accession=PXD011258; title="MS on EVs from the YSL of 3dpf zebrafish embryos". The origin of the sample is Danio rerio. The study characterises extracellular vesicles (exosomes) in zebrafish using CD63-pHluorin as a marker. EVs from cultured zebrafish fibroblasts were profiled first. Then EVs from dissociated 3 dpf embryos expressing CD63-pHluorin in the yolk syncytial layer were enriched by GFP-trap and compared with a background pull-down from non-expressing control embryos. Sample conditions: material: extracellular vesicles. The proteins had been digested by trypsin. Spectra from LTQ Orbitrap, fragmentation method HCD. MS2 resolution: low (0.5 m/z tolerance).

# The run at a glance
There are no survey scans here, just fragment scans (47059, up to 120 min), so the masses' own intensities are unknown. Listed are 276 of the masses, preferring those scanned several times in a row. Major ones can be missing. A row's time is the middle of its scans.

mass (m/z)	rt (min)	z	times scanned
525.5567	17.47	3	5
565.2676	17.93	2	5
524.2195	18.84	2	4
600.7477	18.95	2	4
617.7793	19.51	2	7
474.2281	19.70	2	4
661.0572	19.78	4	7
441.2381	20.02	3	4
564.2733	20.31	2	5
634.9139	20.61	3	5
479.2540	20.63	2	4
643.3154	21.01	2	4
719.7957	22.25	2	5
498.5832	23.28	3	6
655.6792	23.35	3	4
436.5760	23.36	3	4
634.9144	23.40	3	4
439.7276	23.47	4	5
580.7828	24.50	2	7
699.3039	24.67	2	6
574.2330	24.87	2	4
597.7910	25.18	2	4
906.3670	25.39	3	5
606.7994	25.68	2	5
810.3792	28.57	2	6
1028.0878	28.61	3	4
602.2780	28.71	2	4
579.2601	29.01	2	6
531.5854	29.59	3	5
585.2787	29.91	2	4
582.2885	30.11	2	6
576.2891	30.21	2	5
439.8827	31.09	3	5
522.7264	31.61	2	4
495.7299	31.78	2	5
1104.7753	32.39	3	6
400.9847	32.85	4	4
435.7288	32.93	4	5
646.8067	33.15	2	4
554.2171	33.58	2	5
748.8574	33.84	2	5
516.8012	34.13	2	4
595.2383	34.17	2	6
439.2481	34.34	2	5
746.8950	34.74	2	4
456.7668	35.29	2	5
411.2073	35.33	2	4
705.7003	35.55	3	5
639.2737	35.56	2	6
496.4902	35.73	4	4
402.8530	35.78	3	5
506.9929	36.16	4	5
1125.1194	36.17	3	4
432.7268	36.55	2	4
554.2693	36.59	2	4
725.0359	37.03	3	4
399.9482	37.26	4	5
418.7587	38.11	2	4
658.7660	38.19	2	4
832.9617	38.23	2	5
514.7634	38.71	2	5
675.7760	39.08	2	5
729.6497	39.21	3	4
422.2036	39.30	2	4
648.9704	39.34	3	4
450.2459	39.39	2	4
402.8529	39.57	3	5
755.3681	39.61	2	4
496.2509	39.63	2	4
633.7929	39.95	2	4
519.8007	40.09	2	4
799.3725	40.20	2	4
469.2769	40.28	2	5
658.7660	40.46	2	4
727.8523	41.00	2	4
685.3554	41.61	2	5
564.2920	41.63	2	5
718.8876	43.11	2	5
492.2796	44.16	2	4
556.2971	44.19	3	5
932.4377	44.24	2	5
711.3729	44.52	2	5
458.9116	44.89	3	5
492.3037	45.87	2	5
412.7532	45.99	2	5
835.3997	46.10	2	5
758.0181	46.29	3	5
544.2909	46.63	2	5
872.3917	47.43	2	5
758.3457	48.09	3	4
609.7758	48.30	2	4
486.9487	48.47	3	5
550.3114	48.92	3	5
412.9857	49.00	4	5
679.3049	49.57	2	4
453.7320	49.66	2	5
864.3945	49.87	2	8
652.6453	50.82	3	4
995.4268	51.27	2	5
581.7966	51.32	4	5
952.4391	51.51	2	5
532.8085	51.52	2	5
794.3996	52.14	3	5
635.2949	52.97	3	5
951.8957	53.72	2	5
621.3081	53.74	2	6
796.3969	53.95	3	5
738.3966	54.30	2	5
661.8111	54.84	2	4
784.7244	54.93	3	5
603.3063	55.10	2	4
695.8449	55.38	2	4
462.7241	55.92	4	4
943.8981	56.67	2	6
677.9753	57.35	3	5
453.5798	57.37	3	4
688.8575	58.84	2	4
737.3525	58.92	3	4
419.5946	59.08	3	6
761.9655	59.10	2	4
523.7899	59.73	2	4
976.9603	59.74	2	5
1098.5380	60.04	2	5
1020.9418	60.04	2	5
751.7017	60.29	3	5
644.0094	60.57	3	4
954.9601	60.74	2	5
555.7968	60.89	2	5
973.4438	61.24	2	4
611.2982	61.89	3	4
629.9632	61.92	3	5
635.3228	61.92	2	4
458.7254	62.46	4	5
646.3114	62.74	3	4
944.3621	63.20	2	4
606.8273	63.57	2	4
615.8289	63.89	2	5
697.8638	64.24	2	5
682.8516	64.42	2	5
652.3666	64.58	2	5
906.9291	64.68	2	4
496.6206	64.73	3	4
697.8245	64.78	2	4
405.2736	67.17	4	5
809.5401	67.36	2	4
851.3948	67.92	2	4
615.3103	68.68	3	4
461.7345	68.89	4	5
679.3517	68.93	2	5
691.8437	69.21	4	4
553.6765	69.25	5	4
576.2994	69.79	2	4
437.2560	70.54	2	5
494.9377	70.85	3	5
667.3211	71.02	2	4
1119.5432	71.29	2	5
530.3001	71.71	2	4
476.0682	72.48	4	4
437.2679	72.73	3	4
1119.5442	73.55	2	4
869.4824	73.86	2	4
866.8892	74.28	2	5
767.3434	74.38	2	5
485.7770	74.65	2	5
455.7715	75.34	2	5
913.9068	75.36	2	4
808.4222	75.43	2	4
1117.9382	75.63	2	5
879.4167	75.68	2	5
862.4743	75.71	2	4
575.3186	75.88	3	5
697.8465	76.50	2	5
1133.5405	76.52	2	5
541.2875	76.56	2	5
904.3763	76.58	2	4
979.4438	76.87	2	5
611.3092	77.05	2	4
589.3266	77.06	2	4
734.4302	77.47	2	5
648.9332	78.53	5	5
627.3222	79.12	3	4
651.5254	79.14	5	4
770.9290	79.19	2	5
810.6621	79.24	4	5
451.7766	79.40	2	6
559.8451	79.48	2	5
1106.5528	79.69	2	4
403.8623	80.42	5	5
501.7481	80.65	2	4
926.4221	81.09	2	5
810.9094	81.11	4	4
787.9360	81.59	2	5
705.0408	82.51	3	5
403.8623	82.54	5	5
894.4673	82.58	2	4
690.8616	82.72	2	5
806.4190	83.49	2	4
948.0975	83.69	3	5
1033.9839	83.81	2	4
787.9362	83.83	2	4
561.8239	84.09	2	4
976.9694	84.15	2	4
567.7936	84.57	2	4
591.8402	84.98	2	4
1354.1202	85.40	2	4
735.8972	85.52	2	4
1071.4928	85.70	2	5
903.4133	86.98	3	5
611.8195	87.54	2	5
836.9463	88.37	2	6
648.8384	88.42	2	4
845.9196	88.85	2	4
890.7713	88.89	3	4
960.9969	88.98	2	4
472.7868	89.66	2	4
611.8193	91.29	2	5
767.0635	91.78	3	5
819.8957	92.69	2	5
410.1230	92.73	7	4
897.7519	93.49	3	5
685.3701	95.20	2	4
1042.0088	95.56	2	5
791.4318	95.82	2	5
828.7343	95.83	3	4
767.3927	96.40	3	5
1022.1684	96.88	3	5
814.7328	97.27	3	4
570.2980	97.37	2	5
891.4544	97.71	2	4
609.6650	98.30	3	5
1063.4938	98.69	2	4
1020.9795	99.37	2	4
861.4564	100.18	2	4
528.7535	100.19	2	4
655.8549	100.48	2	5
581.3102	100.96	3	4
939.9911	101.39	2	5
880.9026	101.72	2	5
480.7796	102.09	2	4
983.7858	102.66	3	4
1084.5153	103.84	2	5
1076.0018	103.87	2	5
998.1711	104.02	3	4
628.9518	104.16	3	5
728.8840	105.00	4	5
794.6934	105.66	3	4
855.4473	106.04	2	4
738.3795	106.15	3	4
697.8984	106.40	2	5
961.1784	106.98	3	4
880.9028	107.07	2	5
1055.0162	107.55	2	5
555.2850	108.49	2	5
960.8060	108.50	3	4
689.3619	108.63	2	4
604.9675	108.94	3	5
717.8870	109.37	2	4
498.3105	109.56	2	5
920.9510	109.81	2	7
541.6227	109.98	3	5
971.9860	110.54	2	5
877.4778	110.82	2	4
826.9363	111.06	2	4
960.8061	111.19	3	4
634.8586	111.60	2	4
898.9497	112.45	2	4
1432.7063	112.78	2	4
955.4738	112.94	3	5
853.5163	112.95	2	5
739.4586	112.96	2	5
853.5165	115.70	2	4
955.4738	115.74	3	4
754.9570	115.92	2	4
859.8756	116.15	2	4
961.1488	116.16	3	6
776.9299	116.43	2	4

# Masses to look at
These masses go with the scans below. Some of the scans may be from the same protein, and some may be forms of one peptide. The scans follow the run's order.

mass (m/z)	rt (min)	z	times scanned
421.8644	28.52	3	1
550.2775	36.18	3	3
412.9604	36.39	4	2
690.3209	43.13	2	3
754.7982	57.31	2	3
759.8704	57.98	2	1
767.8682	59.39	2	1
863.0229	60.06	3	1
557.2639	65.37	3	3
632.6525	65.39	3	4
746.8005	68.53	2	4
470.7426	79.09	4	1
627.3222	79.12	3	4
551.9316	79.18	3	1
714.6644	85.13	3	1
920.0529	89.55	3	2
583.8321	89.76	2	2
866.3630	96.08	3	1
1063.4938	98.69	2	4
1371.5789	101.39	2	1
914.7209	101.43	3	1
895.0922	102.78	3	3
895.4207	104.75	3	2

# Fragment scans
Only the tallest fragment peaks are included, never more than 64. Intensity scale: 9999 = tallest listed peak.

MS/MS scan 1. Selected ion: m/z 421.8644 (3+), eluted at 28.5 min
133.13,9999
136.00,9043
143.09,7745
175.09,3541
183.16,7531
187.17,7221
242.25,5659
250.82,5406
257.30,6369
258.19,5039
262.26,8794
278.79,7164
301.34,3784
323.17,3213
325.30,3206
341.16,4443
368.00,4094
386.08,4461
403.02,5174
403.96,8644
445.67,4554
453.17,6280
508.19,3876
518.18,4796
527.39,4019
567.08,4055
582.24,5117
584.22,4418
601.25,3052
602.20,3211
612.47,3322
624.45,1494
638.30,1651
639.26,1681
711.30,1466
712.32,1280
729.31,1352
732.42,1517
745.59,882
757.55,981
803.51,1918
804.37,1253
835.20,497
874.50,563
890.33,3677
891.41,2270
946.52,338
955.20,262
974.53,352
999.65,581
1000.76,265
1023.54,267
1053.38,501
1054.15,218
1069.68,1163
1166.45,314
Call: PIYSAMHSDSR
Assignment confidence: confident, 99%
Source protein: Crystallin, beta A1b (cryba1b, Q6DGY4)
Peak labels: 136.00 imm(Y), 175.09 y1, 183.16 a2, 262.26 y2, 301.34 y5 2+, 323.17 b6-H2O 2+, 445.67 y8 2+, 527.39 y9 2+, 584.22 y10 2+, 601.25 y5, 732.42 y6, 803.51 y7, 804.37 y7 M+1, 890.33 y8, 891.41 y8 M+1, 1053.38 y9, 1166.45 y10

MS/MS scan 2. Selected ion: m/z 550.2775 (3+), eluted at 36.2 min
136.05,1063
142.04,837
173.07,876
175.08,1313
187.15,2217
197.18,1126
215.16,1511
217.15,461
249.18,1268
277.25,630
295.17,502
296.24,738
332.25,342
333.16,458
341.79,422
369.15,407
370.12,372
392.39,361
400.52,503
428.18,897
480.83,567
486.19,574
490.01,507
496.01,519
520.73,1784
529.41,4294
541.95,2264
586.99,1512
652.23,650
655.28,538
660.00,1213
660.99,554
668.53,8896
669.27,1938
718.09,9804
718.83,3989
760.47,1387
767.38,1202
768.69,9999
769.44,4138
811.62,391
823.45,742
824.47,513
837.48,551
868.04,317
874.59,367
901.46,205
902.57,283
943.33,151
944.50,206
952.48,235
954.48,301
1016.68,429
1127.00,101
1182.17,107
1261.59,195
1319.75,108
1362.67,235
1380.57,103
Call: ITVYDQEHFQGRR
Assignment confidence: confident, 99%
Source protein: Crystallin, beta A1b (cryba1b, Q6DGY4)
Peak labels: 136.05 imm(Y), 175.08 y1, 187.15 a2, 197.18 b2-H2O, 215.16 b2, 296.24 b3-H2O, 332.25 y5 2+, 520.73 y8-NH3 2+ or y8-H2O 2+, 529.41 y8 2+, 586.99 y9 2+, 660.00 b11 2+, 668.53 y10 2+, 718.09 y11 2+, 768.69 y12 2+, 1261.59 b10

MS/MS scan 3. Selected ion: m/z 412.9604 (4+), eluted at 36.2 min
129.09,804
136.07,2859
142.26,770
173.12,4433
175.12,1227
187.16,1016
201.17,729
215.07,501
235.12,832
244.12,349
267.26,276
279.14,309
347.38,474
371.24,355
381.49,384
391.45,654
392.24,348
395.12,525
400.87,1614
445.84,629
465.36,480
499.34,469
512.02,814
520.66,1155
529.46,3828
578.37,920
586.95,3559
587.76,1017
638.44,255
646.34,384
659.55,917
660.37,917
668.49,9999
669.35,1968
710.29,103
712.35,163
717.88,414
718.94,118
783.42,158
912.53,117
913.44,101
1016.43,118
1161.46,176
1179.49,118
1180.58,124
Same neutral mass as scan 2, at another charge and at about the same time. Shared peaks include that scan's b2, y1, y8 2+, y9 2+, y10 2+ and y11 2+.
Call: ITVYDQEHFQGRR
Assignment confidence: confident, 99%
Source protein: Crystallin, beta A1b (cryba1b, Q6DGY4)
Peak labels: 136.07 imm(Y), 175.12 y1, 187.16 a2, 215.07 b2, 371.24 y3-NH3, 400.87 y6 2+, 465.36 y7 2+, 499.34 y4-NH3, 520.66 y8-H2O 2+ or y8-NH3 2+, 529.46 y8 2+, 586.95 y9 2+, 646.34 y5-NH3, 659.55 y10-H2O 2+ or b11 2+, 668.49 y10 2+, 717.88 y11 2+

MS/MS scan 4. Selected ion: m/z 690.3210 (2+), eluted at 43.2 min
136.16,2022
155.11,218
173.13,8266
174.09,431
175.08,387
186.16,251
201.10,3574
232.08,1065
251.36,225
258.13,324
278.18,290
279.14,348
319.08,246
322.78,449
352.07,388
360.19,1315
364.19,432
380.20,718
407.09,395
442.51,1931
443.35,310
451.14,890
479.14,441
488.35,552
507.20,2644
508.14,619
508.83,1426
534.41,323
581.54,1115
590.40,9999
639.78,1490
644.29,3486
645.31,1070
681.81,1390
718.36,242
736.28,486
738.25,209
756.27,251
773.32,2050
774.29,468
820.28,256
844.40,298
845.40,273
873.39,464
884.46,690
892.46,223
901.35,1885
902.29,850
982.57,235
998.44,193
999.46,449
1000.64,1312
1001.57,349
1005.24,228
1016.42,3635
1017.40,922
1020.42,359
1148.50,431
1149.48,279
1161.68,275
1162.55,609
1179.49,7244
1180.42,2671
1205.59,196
Call: TVYDQEHFQGR
Assignment confidence: confident, 99%
Source protein: Crystallin, beta A1b (cryba1b, Q6DGY4)
Peak labels: 136.16 imm(Y), 173.13 a2, 175.08 y1, 201.10 b2, 232.08 y2, 322.78 y5 2+, 360.19 y3, 364.19 b3, 451.14 a4 or y7 2+, 479.14 b4, 507.20 y4, 508.14 y4 M+1, 508.83 y8 2+, 590.40 y9 2+, 639.78 y10 2+, 644.29 y5, 645.31 y5 M+1, 718.36 b6-H2O, 736.28 b6, 756.27 y6-NH3, 773.32 y6, 774.29 y6 M+1, 873.39 b7, 884.46 y7-NH3, 901.35 y7, 902.29 y7 M+1, 998.44 y8-H2O, 999.46 y8-NH3, 1016.42 y8, 1017.40 y8 M+1, 1020.42 b8, 1148.50 b9, 1149.48 b9 M+1, 1162.55 y9-NH3, 1179.49 y9, 1180.42 y9 M+1, 1205.59 b10

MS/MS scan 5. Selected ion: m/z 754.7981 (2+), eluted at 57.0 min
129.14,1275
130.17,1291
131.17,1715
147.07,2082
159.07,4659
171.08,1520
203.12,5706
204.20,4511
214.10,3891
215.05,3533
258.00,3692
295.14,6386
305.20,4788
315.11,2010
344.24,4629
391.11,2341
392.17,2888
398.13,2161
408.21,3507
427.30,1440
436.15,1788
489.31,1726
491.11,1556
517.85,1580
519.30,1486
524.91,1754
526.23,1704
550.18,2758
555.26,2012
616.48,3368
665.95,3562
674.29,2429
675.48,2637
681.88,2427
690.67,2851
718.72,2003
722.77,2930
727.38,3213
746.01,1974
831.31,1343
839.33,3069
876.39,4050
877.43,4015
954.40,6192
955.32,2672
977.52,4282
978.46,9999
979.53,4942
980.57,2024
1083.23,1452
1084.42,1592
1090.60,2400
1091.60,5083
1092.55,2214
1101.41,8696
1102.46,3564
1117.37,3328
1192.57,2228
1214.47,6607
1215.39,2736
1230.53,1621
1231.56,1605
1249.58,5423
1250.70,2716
Call: M(+15.99)M(+15.99)LFDC(+57.02)ENMTGK
Assignment confidence: confident, 99%
Source protein: Crystallin, beta A1b (cryba1b, Q6DGY4)
Peak labels: 129.14 y1-H2O, 130.17 y1-NH3, 147.07 y1, 204.20 y2, 295.14 b2, 305.20 y3, 391.11 b3-NH3, 408.21 b3, 436.15 y4, 550.18 y5, 555.26 b4, 746.01 p-H2O 2+, 839.33 y7, 954.40 y8, 955.32 y8 M+1, 1084.42 y9-NH3, 1101.41 y9, 1102.46 y9 M+1, 1214.47 y10, 1215.39 y10 M+1

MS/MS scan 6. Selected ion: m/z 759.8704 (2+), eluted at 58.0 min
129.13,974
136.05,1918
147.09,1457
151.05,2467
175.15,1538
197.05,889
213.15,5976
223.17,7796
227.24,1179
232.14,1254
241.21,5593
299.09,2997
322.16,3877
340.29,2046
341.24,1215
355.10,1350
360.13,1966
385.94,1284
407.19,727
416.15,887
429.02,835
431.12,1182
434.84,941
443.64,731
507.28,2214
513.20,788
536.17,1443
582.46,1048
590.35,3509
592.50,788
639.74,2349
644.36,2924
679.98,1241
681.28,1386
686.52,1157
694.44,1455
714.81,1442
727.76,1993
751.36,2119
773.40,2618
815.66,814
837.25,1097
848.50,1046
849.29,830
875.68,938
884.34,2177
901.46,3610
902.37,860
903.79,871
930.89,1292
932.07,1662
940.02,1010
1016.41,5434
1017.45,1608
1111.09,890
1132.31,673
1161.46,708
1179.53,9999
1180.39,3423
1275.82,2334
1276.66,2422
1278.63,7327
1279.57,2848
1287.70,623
Relative to scan 4, this peptide measures about 139.10 Da heavier. Shared peaks include scan 4's y3, y4, y5, y6, y7, y8, y9 and y10 2+. Shifted by that mass: scan 4's b2 to 340.29 (b3 here), b9 to 1287.70 (b10 here).
Call: (+26.02)-ITVYDQEHFQGR
Assignment confidence: leaning, 80%
Source protein: Crystallin, beta A1b (cryba1b, Q6DGY4), if the peptide is right
Peak labels: 136.05 imm(Y), 175.15 y1, 213.15 a2, 223.17 b2-H2O, 232.14 y2, 241.21 b2, 322.16 b3-H2O, 340.29 b3, 360.13 y3, 507.28 y4, 590.35 y9 2+ or a5, 639.74 y10 2+, 644.36 y5, 773.40 y6, 901.46 y7, 902.37 y7 M+1, 1016.41 y8, 1017.45 y8 M+1, 1161.46 y9-H2O, 1179.53 y9, 1180.39 y9 M+1, 1278.63 y10, 1279.57 y10 M+1, 1287.70 b10

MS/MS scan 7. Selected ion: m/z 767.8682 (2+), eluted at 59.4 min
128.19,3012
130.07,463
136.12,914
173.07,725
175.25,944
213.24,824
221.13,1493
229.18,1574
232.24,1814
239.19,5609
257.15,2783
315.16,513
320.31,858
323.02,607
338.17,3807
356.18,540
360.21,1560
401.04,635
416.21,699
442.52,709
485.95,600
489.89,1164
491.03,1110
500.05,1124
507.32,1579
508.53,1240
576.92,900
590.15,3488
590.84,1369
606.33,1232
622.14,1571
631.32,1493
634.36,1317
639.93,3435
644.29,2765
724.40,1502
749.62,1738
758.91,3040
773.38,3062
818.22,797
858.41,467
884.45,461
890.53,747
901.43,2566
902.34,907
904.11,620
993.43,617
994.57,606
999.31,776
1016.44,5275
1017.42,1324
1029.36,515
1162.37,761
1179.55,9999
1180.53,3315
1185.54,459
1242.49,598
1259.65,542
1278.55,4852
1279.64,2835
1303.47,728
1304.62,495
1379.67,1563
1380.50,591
Compared with scan 4, the neutral mass is about 155.09 Da heavier. Recurring here: that scan's y4, y5, y6, y7, y8, y9, y9 2+ and y10 2+. Shifted by that mass: that scan's b2 to 356.18 (b3 here), b4 to 634.36 (b5 here), b9 to 1303.47 (b10 here).
Call: (+42.01)-ITVYDQEHFQGR
Assignment confidence: fairly confident, 85%
Source protein: Crystallin, beta A1b (cryba1b, Q6DGY4)
Peak labels: 128.19 a1, 136.12 imm(Y), 175.25 y1, 229.18 a2, 232.24 y2, 239.19 b2-H2O, 257.15 b2, 338.17 b3-H2O, 356.18 b3, 360.21 y3, 507.32 y4, 590.15 y9 2+, 606.33 a5, 634.36 b5, 639.93 y10 2+, 644.29 y5, 758.91 p-H2O 2+, 773.38 y6, 884.45 y7-NH3, 901.43 y7, 902.34 y7 M+1, 1016.44 y8, 1017.42 y8 M+1, 1179.55 y9, 1180.53 y9 M+1, 1278.55 y10, 1279.64 y10 M+1, 1303.47 b10, 1304.62 b10 M+1, 1379.67 y11, 1380.50 y11 M+1

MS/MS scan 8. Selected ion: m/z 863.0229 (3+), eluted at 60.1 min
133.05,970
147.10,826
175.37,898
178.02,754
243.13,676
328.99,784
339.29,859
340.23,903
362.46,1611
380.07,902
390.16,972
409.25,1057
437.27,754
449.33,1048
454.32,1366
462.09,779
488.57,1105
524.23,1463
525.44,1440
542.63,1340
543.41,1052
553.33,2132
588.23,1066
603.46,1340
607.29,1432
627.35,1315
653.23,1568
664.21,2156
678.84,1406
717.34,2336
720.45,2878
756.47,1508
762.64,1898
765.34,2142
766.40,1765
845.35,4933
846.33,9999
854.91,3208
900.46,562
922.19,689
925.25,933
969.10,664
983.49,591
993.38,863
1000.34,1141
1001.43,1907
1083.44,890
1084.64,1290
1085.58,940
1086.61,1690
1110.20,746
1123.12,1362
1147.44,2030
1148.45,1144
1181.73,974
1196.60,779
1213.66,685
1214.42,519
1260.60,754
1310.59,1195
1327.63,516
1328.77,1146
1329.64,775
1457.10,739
Call: RC(+57.02)EFTAC(+57.02)C(+57.02)QNIM(+15.99)EYGM(+15.99)ETVR
Assignment confidence: fairly confident, 90%
Source protein: Crystallin, beta A1b (cryba1b, Q6DGY4)
Peak labels: 175.37 y1, 607.29 b9 2+, 664.21 b10 2+, 678.84 y11-H2O 2+, 765.34 b6, 925.25 b7, 969.10 b15 2+, 983.49 y8-NH3, 1000.34 y8, 1147.44 y9, 1148.45 y9 M+1, 1196.60 b9-NH3, 1213.66 b9, 1260.60 y10, 1327.63 b10

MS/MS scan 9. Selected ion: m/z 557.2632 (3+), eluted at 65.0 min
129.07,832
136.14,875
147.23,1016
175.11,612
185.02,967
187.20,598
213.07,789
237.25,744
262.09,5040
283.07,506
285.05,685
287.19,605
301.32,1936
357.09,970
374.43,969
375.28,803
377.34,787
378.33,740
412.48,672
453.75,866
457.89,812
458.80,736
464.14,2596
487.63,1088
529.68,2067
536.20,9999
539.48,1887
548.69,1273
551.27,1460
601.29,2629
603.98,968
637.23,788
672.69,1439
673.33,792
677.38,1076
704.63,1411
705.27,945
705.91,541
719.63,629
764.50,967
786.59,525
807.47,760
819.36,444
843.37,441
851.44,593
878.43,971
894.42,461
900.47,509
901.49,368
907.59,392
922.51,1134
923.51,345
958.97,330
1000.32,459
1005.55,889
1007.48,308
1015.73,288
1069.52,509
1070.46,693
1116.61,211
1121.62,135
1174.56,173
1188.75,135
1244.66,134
Call: SFRPIYSAM(+15.99)HSDSR
Assignment confidence: confident, 98%
Source protein: Crystallin, beta A1b (cryba1b, Q6DGY4)
Peak labels: 136.14 imm(Y), 175.11 y1, 262.09 y2, 301.32 b5 2+ or y5 2+, 357.09 y9 3+, 453.75 y8 2+, 464.14 y4, 551.27 p-H2O 3+, 601.29 y5 or b5, 603.98 b10 2+, 704.63 b12 2+, 764.50 b6, 819.36 y7, 851.44 b7, 922.51 b8, 923.51 b8 M+1

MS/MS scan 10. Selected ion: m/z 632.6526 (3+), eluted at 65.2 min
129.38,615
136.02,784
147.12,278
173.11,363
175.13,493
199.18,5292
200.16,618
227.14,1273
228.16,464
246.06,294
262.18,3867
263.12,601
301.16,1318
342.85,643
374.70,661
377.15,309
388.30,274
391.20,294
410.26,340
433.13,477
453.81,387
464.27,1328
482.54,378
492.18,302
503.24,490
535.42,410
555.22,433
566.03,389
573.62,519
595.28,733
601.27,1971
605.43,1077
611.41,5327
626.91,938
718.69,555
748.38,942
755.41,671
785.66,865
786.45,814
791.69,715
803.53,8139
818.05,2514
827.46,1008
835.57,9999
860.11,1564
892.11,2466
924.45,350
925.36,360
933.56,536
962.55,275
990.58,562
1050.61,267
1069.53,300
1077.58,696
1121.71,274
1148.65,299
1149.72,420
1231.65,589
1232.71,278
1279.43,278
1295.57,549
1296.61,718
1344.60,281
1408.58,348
Against scan 9, the neutral mass is about 226.17 Da heavier. Recurring here: scan 9's y1, y2, y4 and y8 2+. Shifted by that mass, divided by the ion's charge: scan 9's b6 to 990.58 (b8 here), b7 to 1077.58 (b9 here), b8 to 1148.65 (b10 here), b12 2+ to 818.05 (b14 2+ here).
Call: LISFRPIYSAM(+15.99)HSDSR
Assignment confidence: confident, 99%
Source protein: Crystallin, beta A1b (cryba1b, Q6DGY4)
Peak labels: 136.02 imm(Y), 175.13 y1, 199.18 a2, 227.14 b2, 262.18 y2, 301.16 y5 2+, 374.70 y6 2+, 377.15 y3, 410.26 y7 2+, 453.81 y8 2+, 464.27 y4, 535.42 y9 2+, 601.27 y5, 626.91 p-H2O 3+, 748.38 y6, 818.05 b14 2+, 827.46 b7, 835.57 y14 2+, 892.11 y15 2+, 990.58 b8, 1069.53 y9, 1077.58 b9, 1148.65 b10, 1279.43 y11, 1295.57 b11

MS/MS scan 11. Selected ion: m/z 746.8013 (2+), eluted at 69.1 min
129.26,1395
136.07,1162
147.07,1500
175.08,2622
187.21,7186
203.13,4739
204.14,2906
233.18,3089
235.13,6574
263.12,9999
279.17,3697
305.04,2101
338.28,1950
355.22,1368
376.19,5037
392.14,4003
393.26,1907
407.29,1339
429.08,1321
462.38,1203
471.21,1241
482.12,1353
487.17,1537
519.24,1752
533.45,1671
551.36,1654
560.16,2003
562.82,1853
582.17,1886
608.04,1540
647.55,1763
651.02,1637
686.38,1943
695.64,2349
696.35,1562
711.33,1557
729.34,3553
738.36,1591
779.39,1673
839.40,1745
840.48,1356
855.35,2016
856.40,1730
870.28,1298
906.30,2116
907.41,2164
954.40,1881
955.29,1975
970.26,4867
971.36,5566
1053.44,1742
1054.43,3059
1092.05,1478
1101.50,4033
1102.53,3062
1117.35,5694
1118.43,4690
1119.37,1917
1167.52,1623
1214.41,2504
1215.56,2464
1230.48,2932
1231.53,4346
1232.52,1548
Relative to scan 5, the neutral mass is about 15.99 Da lighter. The peaks in common include that scan's y1, y2 and y3.
Call: MMLFDC(+57.02)ENM(+15.99)TGK
Assignment confidence: leaning, 80%
Also possible: M(+15.99)MLFDC(+57.02)ENMTGK [doubtful, 10%]; MM(+15.99)LFDC(+57.02)ENMTGK [doubtful, 5%]
Source protein: Crystallin, beta A1b (cryba1b, Q6DGY4)
Peak labels (first sequence): 147.07 y1, 204.14 y2, 235.13 a2, 263.12 b2, 305.04 y3, 376.19 b3, 855.35 y7, 970.26 y8, 1117.35 y9, 1118.43 y9 M+1, 1230.48 y10

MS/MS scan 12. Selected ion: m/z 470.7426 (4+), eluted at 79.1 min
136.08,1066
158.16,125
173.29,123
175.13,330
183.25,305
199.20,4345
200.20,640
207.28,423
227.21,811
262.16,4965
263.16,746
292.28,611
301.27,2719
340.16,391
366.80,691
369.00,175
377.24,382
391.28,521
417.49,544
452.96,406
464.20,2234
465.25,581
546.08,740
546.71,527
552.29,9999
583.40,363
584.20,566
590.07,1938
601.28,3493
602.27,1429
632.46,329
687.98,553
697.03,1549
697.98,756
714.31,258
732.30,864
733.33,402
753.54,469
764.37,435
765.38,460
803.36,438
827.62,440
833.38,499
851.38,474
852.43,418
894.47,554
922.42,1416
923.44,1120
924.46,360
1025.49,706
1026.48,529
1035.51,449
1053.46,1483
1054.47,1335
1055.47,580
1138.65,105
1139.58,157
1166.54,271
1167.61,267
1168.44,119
Relative to scan 10, the neutral mass is about 15.99 Da lighter. Recurring here: that scan's b2, y1, y2, y3, y4, y5 and y5 2+. Shifted by that mass, divided by the ion's charge: scan 10's y6 to 732.30, y6 2+ to 366.80, y9 to 1053.46.
Call: LISFRPIYSAMHSDSR
Assignment confidence: confident, 99%
Source protein: Crystallin, beta A1b (cryba1b, Q6DGY4)
Peak labels: 136.08 imm(Y), 175.13 y1, 199.20 a2, 227.21 b2, 262.16 y2, 301.27 y5 2+, 366.80 y6 2+, 377.24 y3, 464.20 y4, 465.25 y4 M+1, 552.29 y14 3+, 590.07 y15 3+, 601.28 y5, 602.27 y5 M+1, 632.46 y11 2+, 732.30 y6, 733.33 y6 M+1, 803.36 y7, 1053.46 y9, 1166.54 y10

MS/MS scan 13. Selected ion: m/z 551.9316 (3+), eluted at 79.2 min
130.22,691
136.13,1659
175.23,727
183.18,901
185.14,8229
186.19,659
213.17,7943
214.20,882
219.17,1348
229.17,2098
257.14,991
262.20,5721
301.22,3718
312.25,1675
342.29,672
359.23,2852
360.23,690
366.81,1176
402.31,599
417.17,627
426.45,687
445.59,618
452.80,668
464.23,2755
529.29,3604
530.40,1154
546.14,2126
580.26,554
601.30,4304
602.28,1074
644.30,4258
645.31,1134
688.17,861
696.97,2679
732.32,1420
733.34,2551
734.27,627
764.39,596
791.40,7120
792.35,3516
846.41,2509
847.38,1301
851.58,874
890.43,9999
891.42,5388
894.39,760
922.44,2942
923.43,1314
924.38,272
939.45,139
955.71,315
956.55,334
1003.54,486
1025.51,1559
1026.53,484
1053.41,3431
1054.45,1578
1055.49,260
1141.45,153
Against scan 9, the neutral mass is about 15.99 Da lighter. The peaks in common include scan 9's b6, b7, b8, y1, y2 and y4. Moved by the same mass, divided by the ion's charge: scan 9's b12 2+ to 696.97, y8 2+ to 445.59.
Call: SFRPIYSAMHSDSR
Assignment confidence: confident, 99%
Source protein: Crystallin, beta A1b (cryba1b, Q6DGY4)
Peak labels: 136.13 imm(Y), 175.23 y1, 262.20 y2, 301.22 b5 2+ or y5 2+, 359.23 y3-H2O, 366.81 y6 2+, 402.31 y7 2+, 417.17 b7-H2O 2+, 426.45 b7 2+, 445.59 y8 2+, 452.80 b8-H2O 2+, 464.23 y4, 546.14 p-H2O 3+, 601.30 y5, 602.28 y5 M+1, 696.97 b12 2+, 732.32 y6, 764.39 b6, 851.58 b7, 890.43 y8, 891.42 y8 M+1, 922.44 b8, 923.43 b8 M+1, 1053.41 y9, 1054.45 y9 M+1

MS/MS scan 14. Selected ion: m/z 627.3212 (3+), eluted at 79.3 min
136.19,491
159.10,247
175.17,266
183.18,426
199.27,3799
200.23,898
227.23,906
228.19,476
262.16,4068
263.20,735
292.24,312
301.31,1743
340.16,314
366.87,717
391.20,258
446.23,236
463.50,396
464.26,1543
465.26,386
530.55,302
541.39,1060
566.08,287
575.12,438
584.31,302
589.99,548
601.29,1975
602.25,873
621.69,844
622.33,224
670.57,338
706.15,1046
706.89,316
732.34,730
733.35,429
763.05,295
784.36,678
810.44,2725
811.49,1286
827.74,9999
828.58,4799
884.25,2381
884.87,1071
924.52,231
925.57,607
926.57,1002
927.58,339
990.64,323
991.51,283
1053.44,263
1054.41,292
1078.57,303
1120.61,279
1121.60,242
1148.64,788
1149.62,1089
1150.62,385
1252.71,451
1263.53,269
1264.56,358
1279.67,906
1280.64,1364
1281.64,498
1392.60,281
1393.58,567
Same neutral mass as scan 12, at another charge and at about the same time. Shared peaks include that scan's y1, y2, y4, y5, y5 2+, y6, y6 2+ and y9.
Call: LISFRPIYSAMHSDSR
Assignment confidence: confident, 99%
Source protein: Crystallin, beta A1b (cryba1b, Q6DGY4)
Peak labels: 136.19 imm(Y), 175.17 y1, 199.27 a2, 227.23 b2, 262.16 y2, 301.31 y5 2+, 366.87 y6 2+, 464.26 y4, 465.26 y4 M+1, 601.29 y5, 602.25 y5 M+1, 621.69 p-H2O 3+, 732.34 y6, 733.35 y6 M+1, 827.74 y14 2+, 884.25 y15 2+, 990.64 b8, 1053.44 y9, 1148.64 b10, 1149.62 y10-NH3, 1150.62 y10-NH3 M+1, 1263.53 y11, 1279.67 b11

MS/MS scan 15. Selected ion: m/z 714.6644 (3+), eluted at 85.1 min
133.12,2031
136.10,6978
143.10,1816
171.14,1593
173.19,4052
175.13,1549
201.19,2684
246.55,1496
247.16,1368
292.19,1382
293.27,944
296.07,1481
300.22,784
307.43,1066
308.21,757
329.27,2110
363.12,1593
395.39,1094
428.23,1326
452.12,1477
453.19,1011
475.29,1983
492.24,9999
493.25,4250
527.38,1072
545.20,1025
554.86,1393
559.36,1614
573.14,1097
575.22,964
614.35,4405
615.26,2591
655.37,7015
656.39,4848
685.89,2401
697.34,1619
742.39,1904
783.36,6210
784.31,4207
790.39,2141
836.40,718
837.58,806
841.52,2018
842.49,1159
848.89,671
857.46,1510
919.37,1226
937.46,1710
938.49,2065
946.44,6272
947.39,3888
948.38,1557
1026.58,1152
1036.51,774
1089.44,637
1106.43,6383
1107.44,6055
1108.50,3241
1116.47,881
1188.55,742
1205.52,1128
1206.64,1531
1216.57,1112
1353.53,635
Call: SIQVM(+15.99)SGAFVC(+57.02)YQYPGYR
Assignment confidence: confident, 99%
Source protein: Crystallin, beta A1b (cryba1b, Q6DGY4)
Peak labels: 136.10 imm(Y), 173.19 a2, 175.13 y1, 201.19 b2, 246.55 y4 2+, 329.27 b3, 428.23 b4, 475.29 y4-NH3, 492.24 y4, 493.25 y4 M+1, 575.22 b5, 655.37 y5, 783.36 y6, 790.39 b8, 848.89 y14-H2O 2+, 937.46 b9, 946.44 y7, 947.39 y7 M+1, 1036.51 b10, 1089.44 y8-NH3, 1106.43 y8, 1188.55 y9-NH3, 1205.52 y9

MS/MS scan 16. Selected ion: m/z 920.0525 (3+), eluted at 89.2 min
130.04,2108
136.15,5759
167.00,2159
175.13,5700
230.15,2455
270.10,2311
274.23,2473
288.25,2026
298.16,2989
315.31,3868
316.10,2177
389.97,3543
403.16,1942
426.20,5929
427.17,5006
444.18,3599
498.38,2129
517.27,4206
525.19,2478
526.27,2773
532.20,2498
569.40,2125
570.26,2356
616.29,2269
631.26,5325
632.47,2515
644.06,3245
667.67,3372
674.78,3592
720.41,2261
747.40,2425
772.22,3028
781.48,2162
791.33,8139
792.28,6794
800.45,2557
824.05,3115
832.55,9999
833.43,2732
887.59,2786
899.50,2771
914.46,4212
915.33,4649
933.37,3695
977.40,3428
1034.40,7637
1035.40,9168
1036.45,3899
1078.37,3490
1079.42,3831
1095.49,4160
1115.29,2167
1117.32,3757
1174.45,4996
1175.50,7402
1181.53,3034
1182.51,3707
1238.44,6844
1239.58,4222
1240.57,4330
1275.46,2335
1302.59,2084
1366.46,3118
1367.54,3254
Call: QWEVC(+57.02)NDYPSLQGM(+15.99)GWC(+57.02)NNEVR
Assignment confidence: confident, 99%
Source protein: Crystallin, beta A1b (cryba1b, Q6DGY4)
Peak labels: 136.15 imm(Y), 175.13 y1, 274.23 y2, 298.16 b2-NH3, 403.16 y3, 426.20 b3-H2O, 444.18 b3, 517.27 y4, 525.19 b4-H2O, 526.27 b4-NH3, 631.26 y5, 791.33 y6, 832.55 y14 2+, 915.33 b7-NH3, 977.40 y7, 1034.40 y8, 1078.37 b8-NH3, 1095.49 b8, 1174.45 b9-H2O, 1181.53 y9, 1238.44 y10, 1239.58 y10 M+1, 1366.46 y11, 1367.54 y11 M+1

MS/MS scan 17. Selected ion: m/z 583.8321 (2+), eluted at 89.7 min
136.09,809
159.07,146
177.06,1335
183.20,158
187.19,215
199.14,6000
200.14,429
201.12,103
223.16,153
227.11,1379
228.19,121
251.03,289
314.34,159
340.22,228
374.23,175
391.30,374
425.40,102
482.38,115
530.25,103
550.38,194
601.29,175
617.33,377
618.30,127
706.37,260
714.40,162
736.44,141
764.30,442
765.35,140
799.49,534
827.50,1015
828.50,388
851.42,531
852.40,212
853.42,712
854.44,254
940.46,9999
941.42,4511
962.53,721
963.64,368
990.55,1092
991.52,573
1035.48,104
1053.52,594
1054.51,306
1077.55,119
Relative to scan 14, this peptide measures about 713.29 Da lighter. Shared peaks include scan 14's b2 and b8. Shifted by that mass: scan 14's y9 to 340.22 (y3 here).
Call: LISFRPIYSA
Assignment confidence: confident, 99%
Source protein: Crystallin, beta A1b (cryba1b, Q6DGY4)
Peak labels: 136.09 imm(Y), 177.06 y2, 199.14 a2, 227.11 b2, 340.22 y3, 617.33 b5, 618.30 b5 M+1, 706.37 y6, 714.40 b6, 799.49 a7, 827.50 b7, 828.50 b7 M+1, 853.42 y7, 854.44 y7 M+1, 940.46 y8, 941.42 y8 M+1, 962.53 a8, 990.55 b8, 991.52 b8 M+1, 1053.52 y9, 1054.51 y9 M+1, 1077.55 b9

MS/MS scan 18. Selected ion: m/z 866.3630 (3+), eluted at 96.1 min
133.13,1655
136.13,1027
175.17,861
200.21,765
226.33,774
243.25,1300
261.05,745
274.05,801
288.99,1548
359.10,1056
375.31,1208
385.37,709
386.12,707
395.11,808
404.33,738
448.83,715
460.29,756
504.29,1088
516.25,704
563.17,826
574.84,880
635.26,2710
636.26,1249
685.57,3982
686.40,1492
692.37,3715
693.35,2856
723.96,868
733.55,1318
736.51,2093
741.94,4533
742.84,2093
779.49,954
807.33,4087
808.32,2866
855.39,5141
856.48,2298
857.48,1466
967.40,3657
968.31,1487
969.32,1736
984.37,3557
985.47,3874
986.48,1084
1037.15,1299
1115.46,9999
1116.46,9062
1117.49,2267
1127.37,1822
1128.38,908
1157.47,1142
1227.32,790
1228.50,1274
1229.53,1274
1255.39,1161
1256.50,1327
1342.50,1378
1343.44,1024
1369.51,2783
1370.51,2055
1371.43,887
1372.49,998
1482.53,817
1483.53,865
Call: (+42.01)-RC(+57.02)EFTAC(+57.02)C(+57.02)QNIMEYGMETVR
Assignment confidence: leaning, 70%
Source protein: Crystallin, beta A1b (cryba1b, Q6DGY4), if the peptide is right
Peak labels: 136.13 imm(Y), 175.17 y1, 274.05 y2, 359.10 b2, 375.31 y3, 404.33 b6 2+, 460.29 a3, 504.29 y4, 635.26 y5 or b4, 685.57 b10 2+, 692.37 y6, 741.94 b11 2+, 807.33 b6 or b12 2+, 855.39 y7, 856.48 y7 M+1, 967.40 b7, 968.31 b7 M+1, 984.37 y8, 1115.46 y9, 1127.37 b8, 1128.38 b8 M+1, 1228.50 y10, 1255.39 b9, 1342.50 y11, 1343.44 y11 M+1, 1369.51 b10, 1370.51 b10 M+1, 1482.53 b11, 1483.53 b11 M+1

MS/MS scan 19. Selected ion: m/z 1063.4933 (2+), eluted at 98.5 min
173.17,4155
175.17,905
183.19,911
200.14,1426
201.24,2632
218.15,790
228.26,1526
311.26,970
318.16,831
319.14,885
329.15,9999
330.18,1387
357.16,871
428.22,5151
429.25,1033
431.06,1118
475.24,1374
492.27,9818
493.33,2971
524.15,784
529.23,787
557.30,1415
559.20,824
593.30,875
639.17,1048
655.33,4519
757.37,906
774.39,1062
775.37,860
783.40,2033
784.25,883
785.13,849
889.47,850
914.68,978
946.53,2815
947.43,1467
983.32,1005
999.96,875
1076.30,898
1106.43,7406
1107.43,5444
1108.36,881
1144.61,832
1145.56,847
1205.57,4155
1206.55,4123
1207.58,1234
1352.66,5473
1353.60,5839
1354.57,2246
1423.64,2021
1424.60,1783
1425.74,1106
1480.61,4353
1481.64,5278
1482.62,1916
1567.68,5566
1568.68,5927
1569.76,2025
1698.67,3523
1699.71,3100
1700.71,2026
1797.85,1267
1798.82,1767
Compared with scan 15, the neutral mass is about 16.00 Da lighter. Recurring here: that scan's b4, y1, y4, y5, y6, y7, y8 and y9. Moved by the same mass: that scan's b5 to 559.20, b8 to 774.39.
Call: SIQVMSGAFVC(+57.02)YQYPGYR
Assignment confidence: confident, 99%
Source protein: Crystallin, beta A1b (cryba1b, Q6DGY4)
Peak labels: 173.17 a2, 175.17 y1, 183.19 b2-H2O, 201.24 b2, 311.26 b3-H2O, 329.15 b3, 428.22 b4, 429.25 b4 M+1, 475.24 y4-NH3, 492.27 y4, 493.33 y4 M+1, 559.20 b5, 655.33 y5, 757.37 b8-NH3, 774.39 b8, 783.40 y6, 784.25 y6 M+1, 946.53 y7, 947.43 y7 M+1, 1106.43 y8, 1107.43 y8 M+1, 1205.57 y9, 1352.66 y10, 1423.64 y11, 1424.60 y11 M+1, 1480.61 y12, 1567.68 y13, 1568.68 y13 M+1, 1698.67 y14, 1699.71 y14 M+1, 1797.85 y15

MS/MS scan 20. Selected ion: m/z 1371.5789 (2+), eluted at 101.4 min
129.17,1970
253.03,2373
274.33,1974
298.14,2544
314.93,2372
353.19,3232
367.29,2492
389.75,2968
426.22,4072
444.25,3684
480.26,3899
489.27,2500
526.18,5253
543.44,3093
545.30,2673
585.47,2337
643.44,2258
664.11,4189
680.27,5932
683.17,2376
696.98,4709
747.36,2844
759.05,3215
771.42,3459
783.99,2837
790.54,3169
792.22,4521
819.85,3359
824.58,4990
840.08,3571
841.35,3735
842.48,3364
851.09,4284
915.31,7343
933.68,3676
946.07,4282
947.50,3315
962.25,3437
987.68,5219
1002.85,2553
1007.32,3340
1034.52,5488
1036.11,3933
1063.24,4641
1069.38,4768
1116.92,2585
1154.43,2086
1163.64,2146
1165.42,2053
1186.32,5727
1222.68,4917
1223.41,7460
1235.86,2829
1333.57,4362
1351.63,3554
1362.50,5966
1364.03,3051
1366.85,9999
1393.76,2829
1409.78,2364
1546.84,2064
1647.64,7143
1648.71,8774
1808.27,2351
Relative to scan 16, the neutral mass is about 15.99 Da lighter. The peaks in common include that scan's b3, y2 and y8. Moved by the same mass, divided by the ion's charge: that scan's y9 to 1165.42, y10 to 1222.68, y14 2+ to 824.58.
Call: QWEVC(+57.02)NDYPSLQGMGWC(+57.02)NNEVR
Assignment confidence: fairly confident, 90%
Source protein: Crystallin, beta A1b (cryba1b, Q6DGY4)
Peak labels: 274.33 y2, 298.14 b2-NH3, 314.93 b2, 426.22 b3-H2O, 444.25 b3, 543.44 b4, 824.58 y14 2+, 915.31 b7-NH3, 1034.52 y8, 1165.42 y9, 1222.68 y10, 1362.50 p-H2O 2+, 1647.64 y14, 1648.71 y14 M+1

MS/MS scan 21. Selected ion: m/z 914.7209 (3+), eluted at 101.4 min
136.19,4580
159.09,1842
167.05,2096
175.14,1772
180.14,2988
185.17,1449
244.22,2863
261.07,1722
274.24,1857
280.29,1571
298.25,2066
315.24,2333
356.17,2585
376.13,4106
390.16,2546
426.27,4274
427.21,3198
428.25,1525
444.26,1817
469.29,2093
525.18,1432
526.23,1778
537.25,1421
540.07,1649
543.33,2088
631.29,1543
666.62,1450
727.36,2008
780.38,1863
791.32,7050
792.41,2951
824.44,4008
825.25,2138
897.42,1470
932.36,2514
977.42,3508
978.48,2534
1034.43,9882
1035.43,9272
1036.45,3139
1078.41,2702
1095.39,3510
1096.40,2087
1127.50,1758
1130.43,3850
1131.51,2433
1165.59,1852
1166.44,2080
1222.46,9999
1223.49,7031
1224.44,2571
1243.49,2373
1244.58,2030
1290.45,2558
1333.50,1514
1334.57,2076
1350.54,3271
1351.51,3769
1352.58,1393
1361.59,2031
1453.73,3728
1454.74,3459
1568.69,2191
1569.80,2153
The same neutral mass as scan 20, at another charge and at about the same time. The peaks in common include that scan's b2, b3, b4, y2, y8, y9, y10 and y14 2+.
Call: QWEVC(+57.02)NDYPSLQGMGWC(+57.02)NNEVR
Assignment confidence: confident, 99%
Source protein: Crystallin, beta A1b (cryba1b, Q6DGY4)
Peak labels: 136.19 imm(Y), 159.09 imm(W), 175.14 y1, 274.24 y2, 315.24 b2, 444.26 b3, 525.18 b4-H2O, 526.23 b4-NH3, 543.33 b4, 631.29 y5, 780.38 b13-H2O 2+, 791.32 y6, 792.41 y6 M+1, 824.44 y14 2+, 932.36 b7, 977.42 y7, 978.48 y7 M+1, 1034.43 y8, 1078.41 b8-NH3, 1095.39 b8, 1096.40 b8 M+1, 1165.59 y9, 1222.46 y10, 1223.49 y10 M+1, 1333.50 y11-NH3, 1350.54 y11

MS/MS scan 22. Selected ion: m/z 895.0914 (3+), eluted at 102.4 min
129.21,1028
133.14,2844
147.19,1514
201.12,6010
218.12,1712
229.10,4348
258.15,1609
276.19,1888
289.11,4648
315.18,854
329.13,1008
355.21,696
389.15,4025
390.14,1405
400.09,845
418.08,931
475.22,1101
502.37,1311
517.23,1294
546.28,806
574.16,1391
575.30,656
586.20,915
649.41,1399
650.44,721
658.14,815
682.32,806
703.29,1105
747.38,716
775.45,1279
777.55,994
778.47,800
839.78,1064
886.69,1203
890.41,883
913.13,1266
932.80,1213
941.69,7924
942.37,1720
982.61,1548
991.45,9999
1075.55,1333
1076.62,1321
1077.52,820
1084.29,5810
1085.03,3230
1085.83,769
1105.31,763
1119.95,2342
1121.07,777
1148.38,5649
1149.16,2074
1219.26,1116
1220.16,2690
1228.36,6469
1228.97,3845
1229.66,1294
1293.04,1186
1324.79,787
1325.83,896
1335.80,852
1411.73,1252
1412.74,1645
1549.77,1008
Call: VEC(+57.02)GAWVGFEHSTFNGQQFILEK
Assignment confidence: confident, 99%
Source protein: Crystallin, beta A1b (cryba1b, Q6DGY4)
Peak labels: 129.21 y1-H2O, 147.19 y1, 201.12 a2, 229.10 b2, 258.15 y2-H2O, 276.19 y2, 389.15 b3 or y3, 502.37 y4, 517.23 b5, 649.41 y5, 650.44 y5 M+1, 703.29 b6, 777.55 y6, 839.78 y14 2+, 913.13 y15 2+, 941.69 y16 2+, 991.45 y17 2+, 1076.62 y9, 1077.52 y9 M+1, 1084.29 y18 2+, 1119.95 y19 2+, 1148.38 y20 2+ or b20 2+, 1219.26 y21-H2O 2+, 1228.36 y21 2+, 1293.04 y22 2+, 1324.79 y11, 1411.73 y12

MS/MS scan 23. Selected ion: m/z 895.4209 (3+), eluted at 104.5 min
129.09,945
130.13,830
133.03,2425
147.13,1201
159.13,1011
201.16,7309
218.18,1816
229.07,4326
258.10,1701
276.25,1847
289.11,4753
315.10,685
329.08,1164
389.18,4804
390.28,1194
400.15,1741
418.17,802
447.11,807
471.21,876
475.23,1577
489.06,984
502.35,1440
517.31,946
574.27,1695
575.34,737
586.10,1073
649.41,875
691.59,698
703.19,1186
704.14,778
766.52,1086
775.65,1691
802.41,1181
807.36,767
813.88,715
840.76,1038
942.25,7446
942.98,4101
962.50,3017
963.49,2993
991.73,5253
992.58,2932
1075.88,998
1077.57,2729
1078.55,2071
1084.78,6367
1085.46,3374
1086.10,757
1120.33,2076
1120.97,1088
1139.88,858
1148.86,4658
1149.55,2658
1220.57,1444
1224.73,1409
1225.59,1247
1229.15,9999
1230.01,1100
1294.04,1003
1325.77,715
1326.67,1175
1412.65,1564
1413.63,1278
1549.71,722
Relative to scan 22, the neutral mass is about 0.99 Da heavier. The peaks in common include that scan's b6, y1, y2, y4, y5, y17 2+, y18 2+ and y19 2+.
Call: VEC(+57.02)GAWVGFEHSTFN(+0.98)GQQFILEK
Assignment confidence: leaning, 80%
Also possible: VEC(+57.02)GAWVGFEHSTFNGQ(+0.98)QFILEK [doubtful, 10%]; VEC(+57.02)GAWVGFEHSTFNGQQ(+0.98)FILEK [doubtful, 10%]
Source protein: Crystallin, beta A1b (cryba1b, Q6DGY4)
Peak labels (first sequence): 129.09 y1-H2O, 147.13 y1, 159.13 imm(W), 201.16 a2, 229.07 b2, 258.10 y2-H2O, 276.25 y2, 389.18 b3 or y3, 418.17 a4, 502.35 y4, 517.31 b5 or y13 3+, 649.41 y5, 703.19 b6, 766.52 y13-H2O 2+ or y20 3+, 775.65 y13 2+, 802.41 b7, 942.25 y16 2+, 962.50 y8, 991.73 y17 2+, 1077.57 y9, 1078.55 y9 M+1, 1084.78 y18 2+, 1120.33 y19 2+, 1148.86 y20 2+ or b20 2+, 1224.73 y10, 1225.59 y10 M+1, 1325.77 y11, 1412.65 y12, 1413.63 y12 M+1, 1549.71 y13

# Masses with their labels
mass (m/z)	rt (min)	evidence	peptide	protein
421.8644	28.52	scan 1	PIYSAMHSDSR	cryba1b
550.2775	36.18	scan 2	ITVYDQEHFQGRR	cryba1b
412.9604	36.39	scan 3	ITVYDQEHFQGRR	cryba1b
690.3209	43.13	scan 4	TVYDQEHFQGR	cryba1b
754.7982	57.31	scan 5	M(+15.99)M(+15.99)LFDC(+57.02)ENMTGK	cryba1b
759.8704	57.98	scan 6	(+26.02)-ITVYDQEHFQGR (uncertain)	cryba1b, if the peptide is right
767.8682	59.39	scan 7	(+42.01)-ITVYDQEHFQGR	cryba1b
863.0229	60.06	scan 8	RC(+57.02)EFTAC(+57.02)C(+57.02)QNIM(+15.99)EYGM(+15.99)ETVR	cryba1b
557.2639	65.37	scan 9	SFRPIYSAM(+15.99)HSDSR	cryba1b
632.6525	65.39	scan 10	LISFRPIYSAM(+15.99)HSDSR	cryba1b
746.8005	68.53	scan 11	MMLFDC(+57.02)ENM(+15.99)TGK (site uncertain)	cryba1b
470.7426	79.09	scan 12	LISFRPIYSAMHSDSR	cryba1b
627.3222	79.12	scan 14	LISFRPIYSAMHSDSR	cryba1b
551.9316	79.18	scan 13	SFRPIYSAMHSDSR	cryba1b
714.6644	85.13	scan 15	SIQVM(+15.99)SGAFVC(+57.02)YQYPGYR	cryba1b
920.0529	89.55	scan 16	QWEVC(+57.02)NDYPSLQGM(+15.99)GWC(+57.02)NNEVR	cryba1b
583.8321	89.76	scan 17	LISFRPIYSA	cryba1b
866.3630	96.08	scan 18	(+42.01)-RC(+57.02)EFTAC(+57.02)C(+57.02)QNIMEYGMETVR (uncertain)	cryba1b, if the peptide is right
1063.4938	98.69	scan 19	SIQVMSGAFVC(+57.02)YQYPGYR	cryba1b
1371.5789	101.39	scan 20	QWEVC(+57.02)NDYPSLQGMGWC(+57.02)NNEVR	cryba1b
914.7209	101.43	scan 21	QWEVC(+57.02)NDYPSLQGMGWC(+57.02)NNEVR	cryba1b
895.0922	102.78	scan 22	VEC(+57.02)GAWVGFEHSTFNGQQFILEK	cryba1b
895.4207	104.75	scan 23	VEC(+57.02)GAWVGFEHSTFN(+0.98)GQQFILEK (site uncertain)	cryba1b

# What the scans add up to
- Scans 1, 2, 3, 4, 5, 7, 8, 9, 10, 11, 12, 13, 14, 15, 16, 17, 19, 20, 21, 22 and 23: 12 peptides of Crystallin, beta A1b (cryba1b, Q6DGY4). These scans cover residues 16-47, 51-73 and 93-160 of its 198 residues. Scans 6 and 18 may belong here too.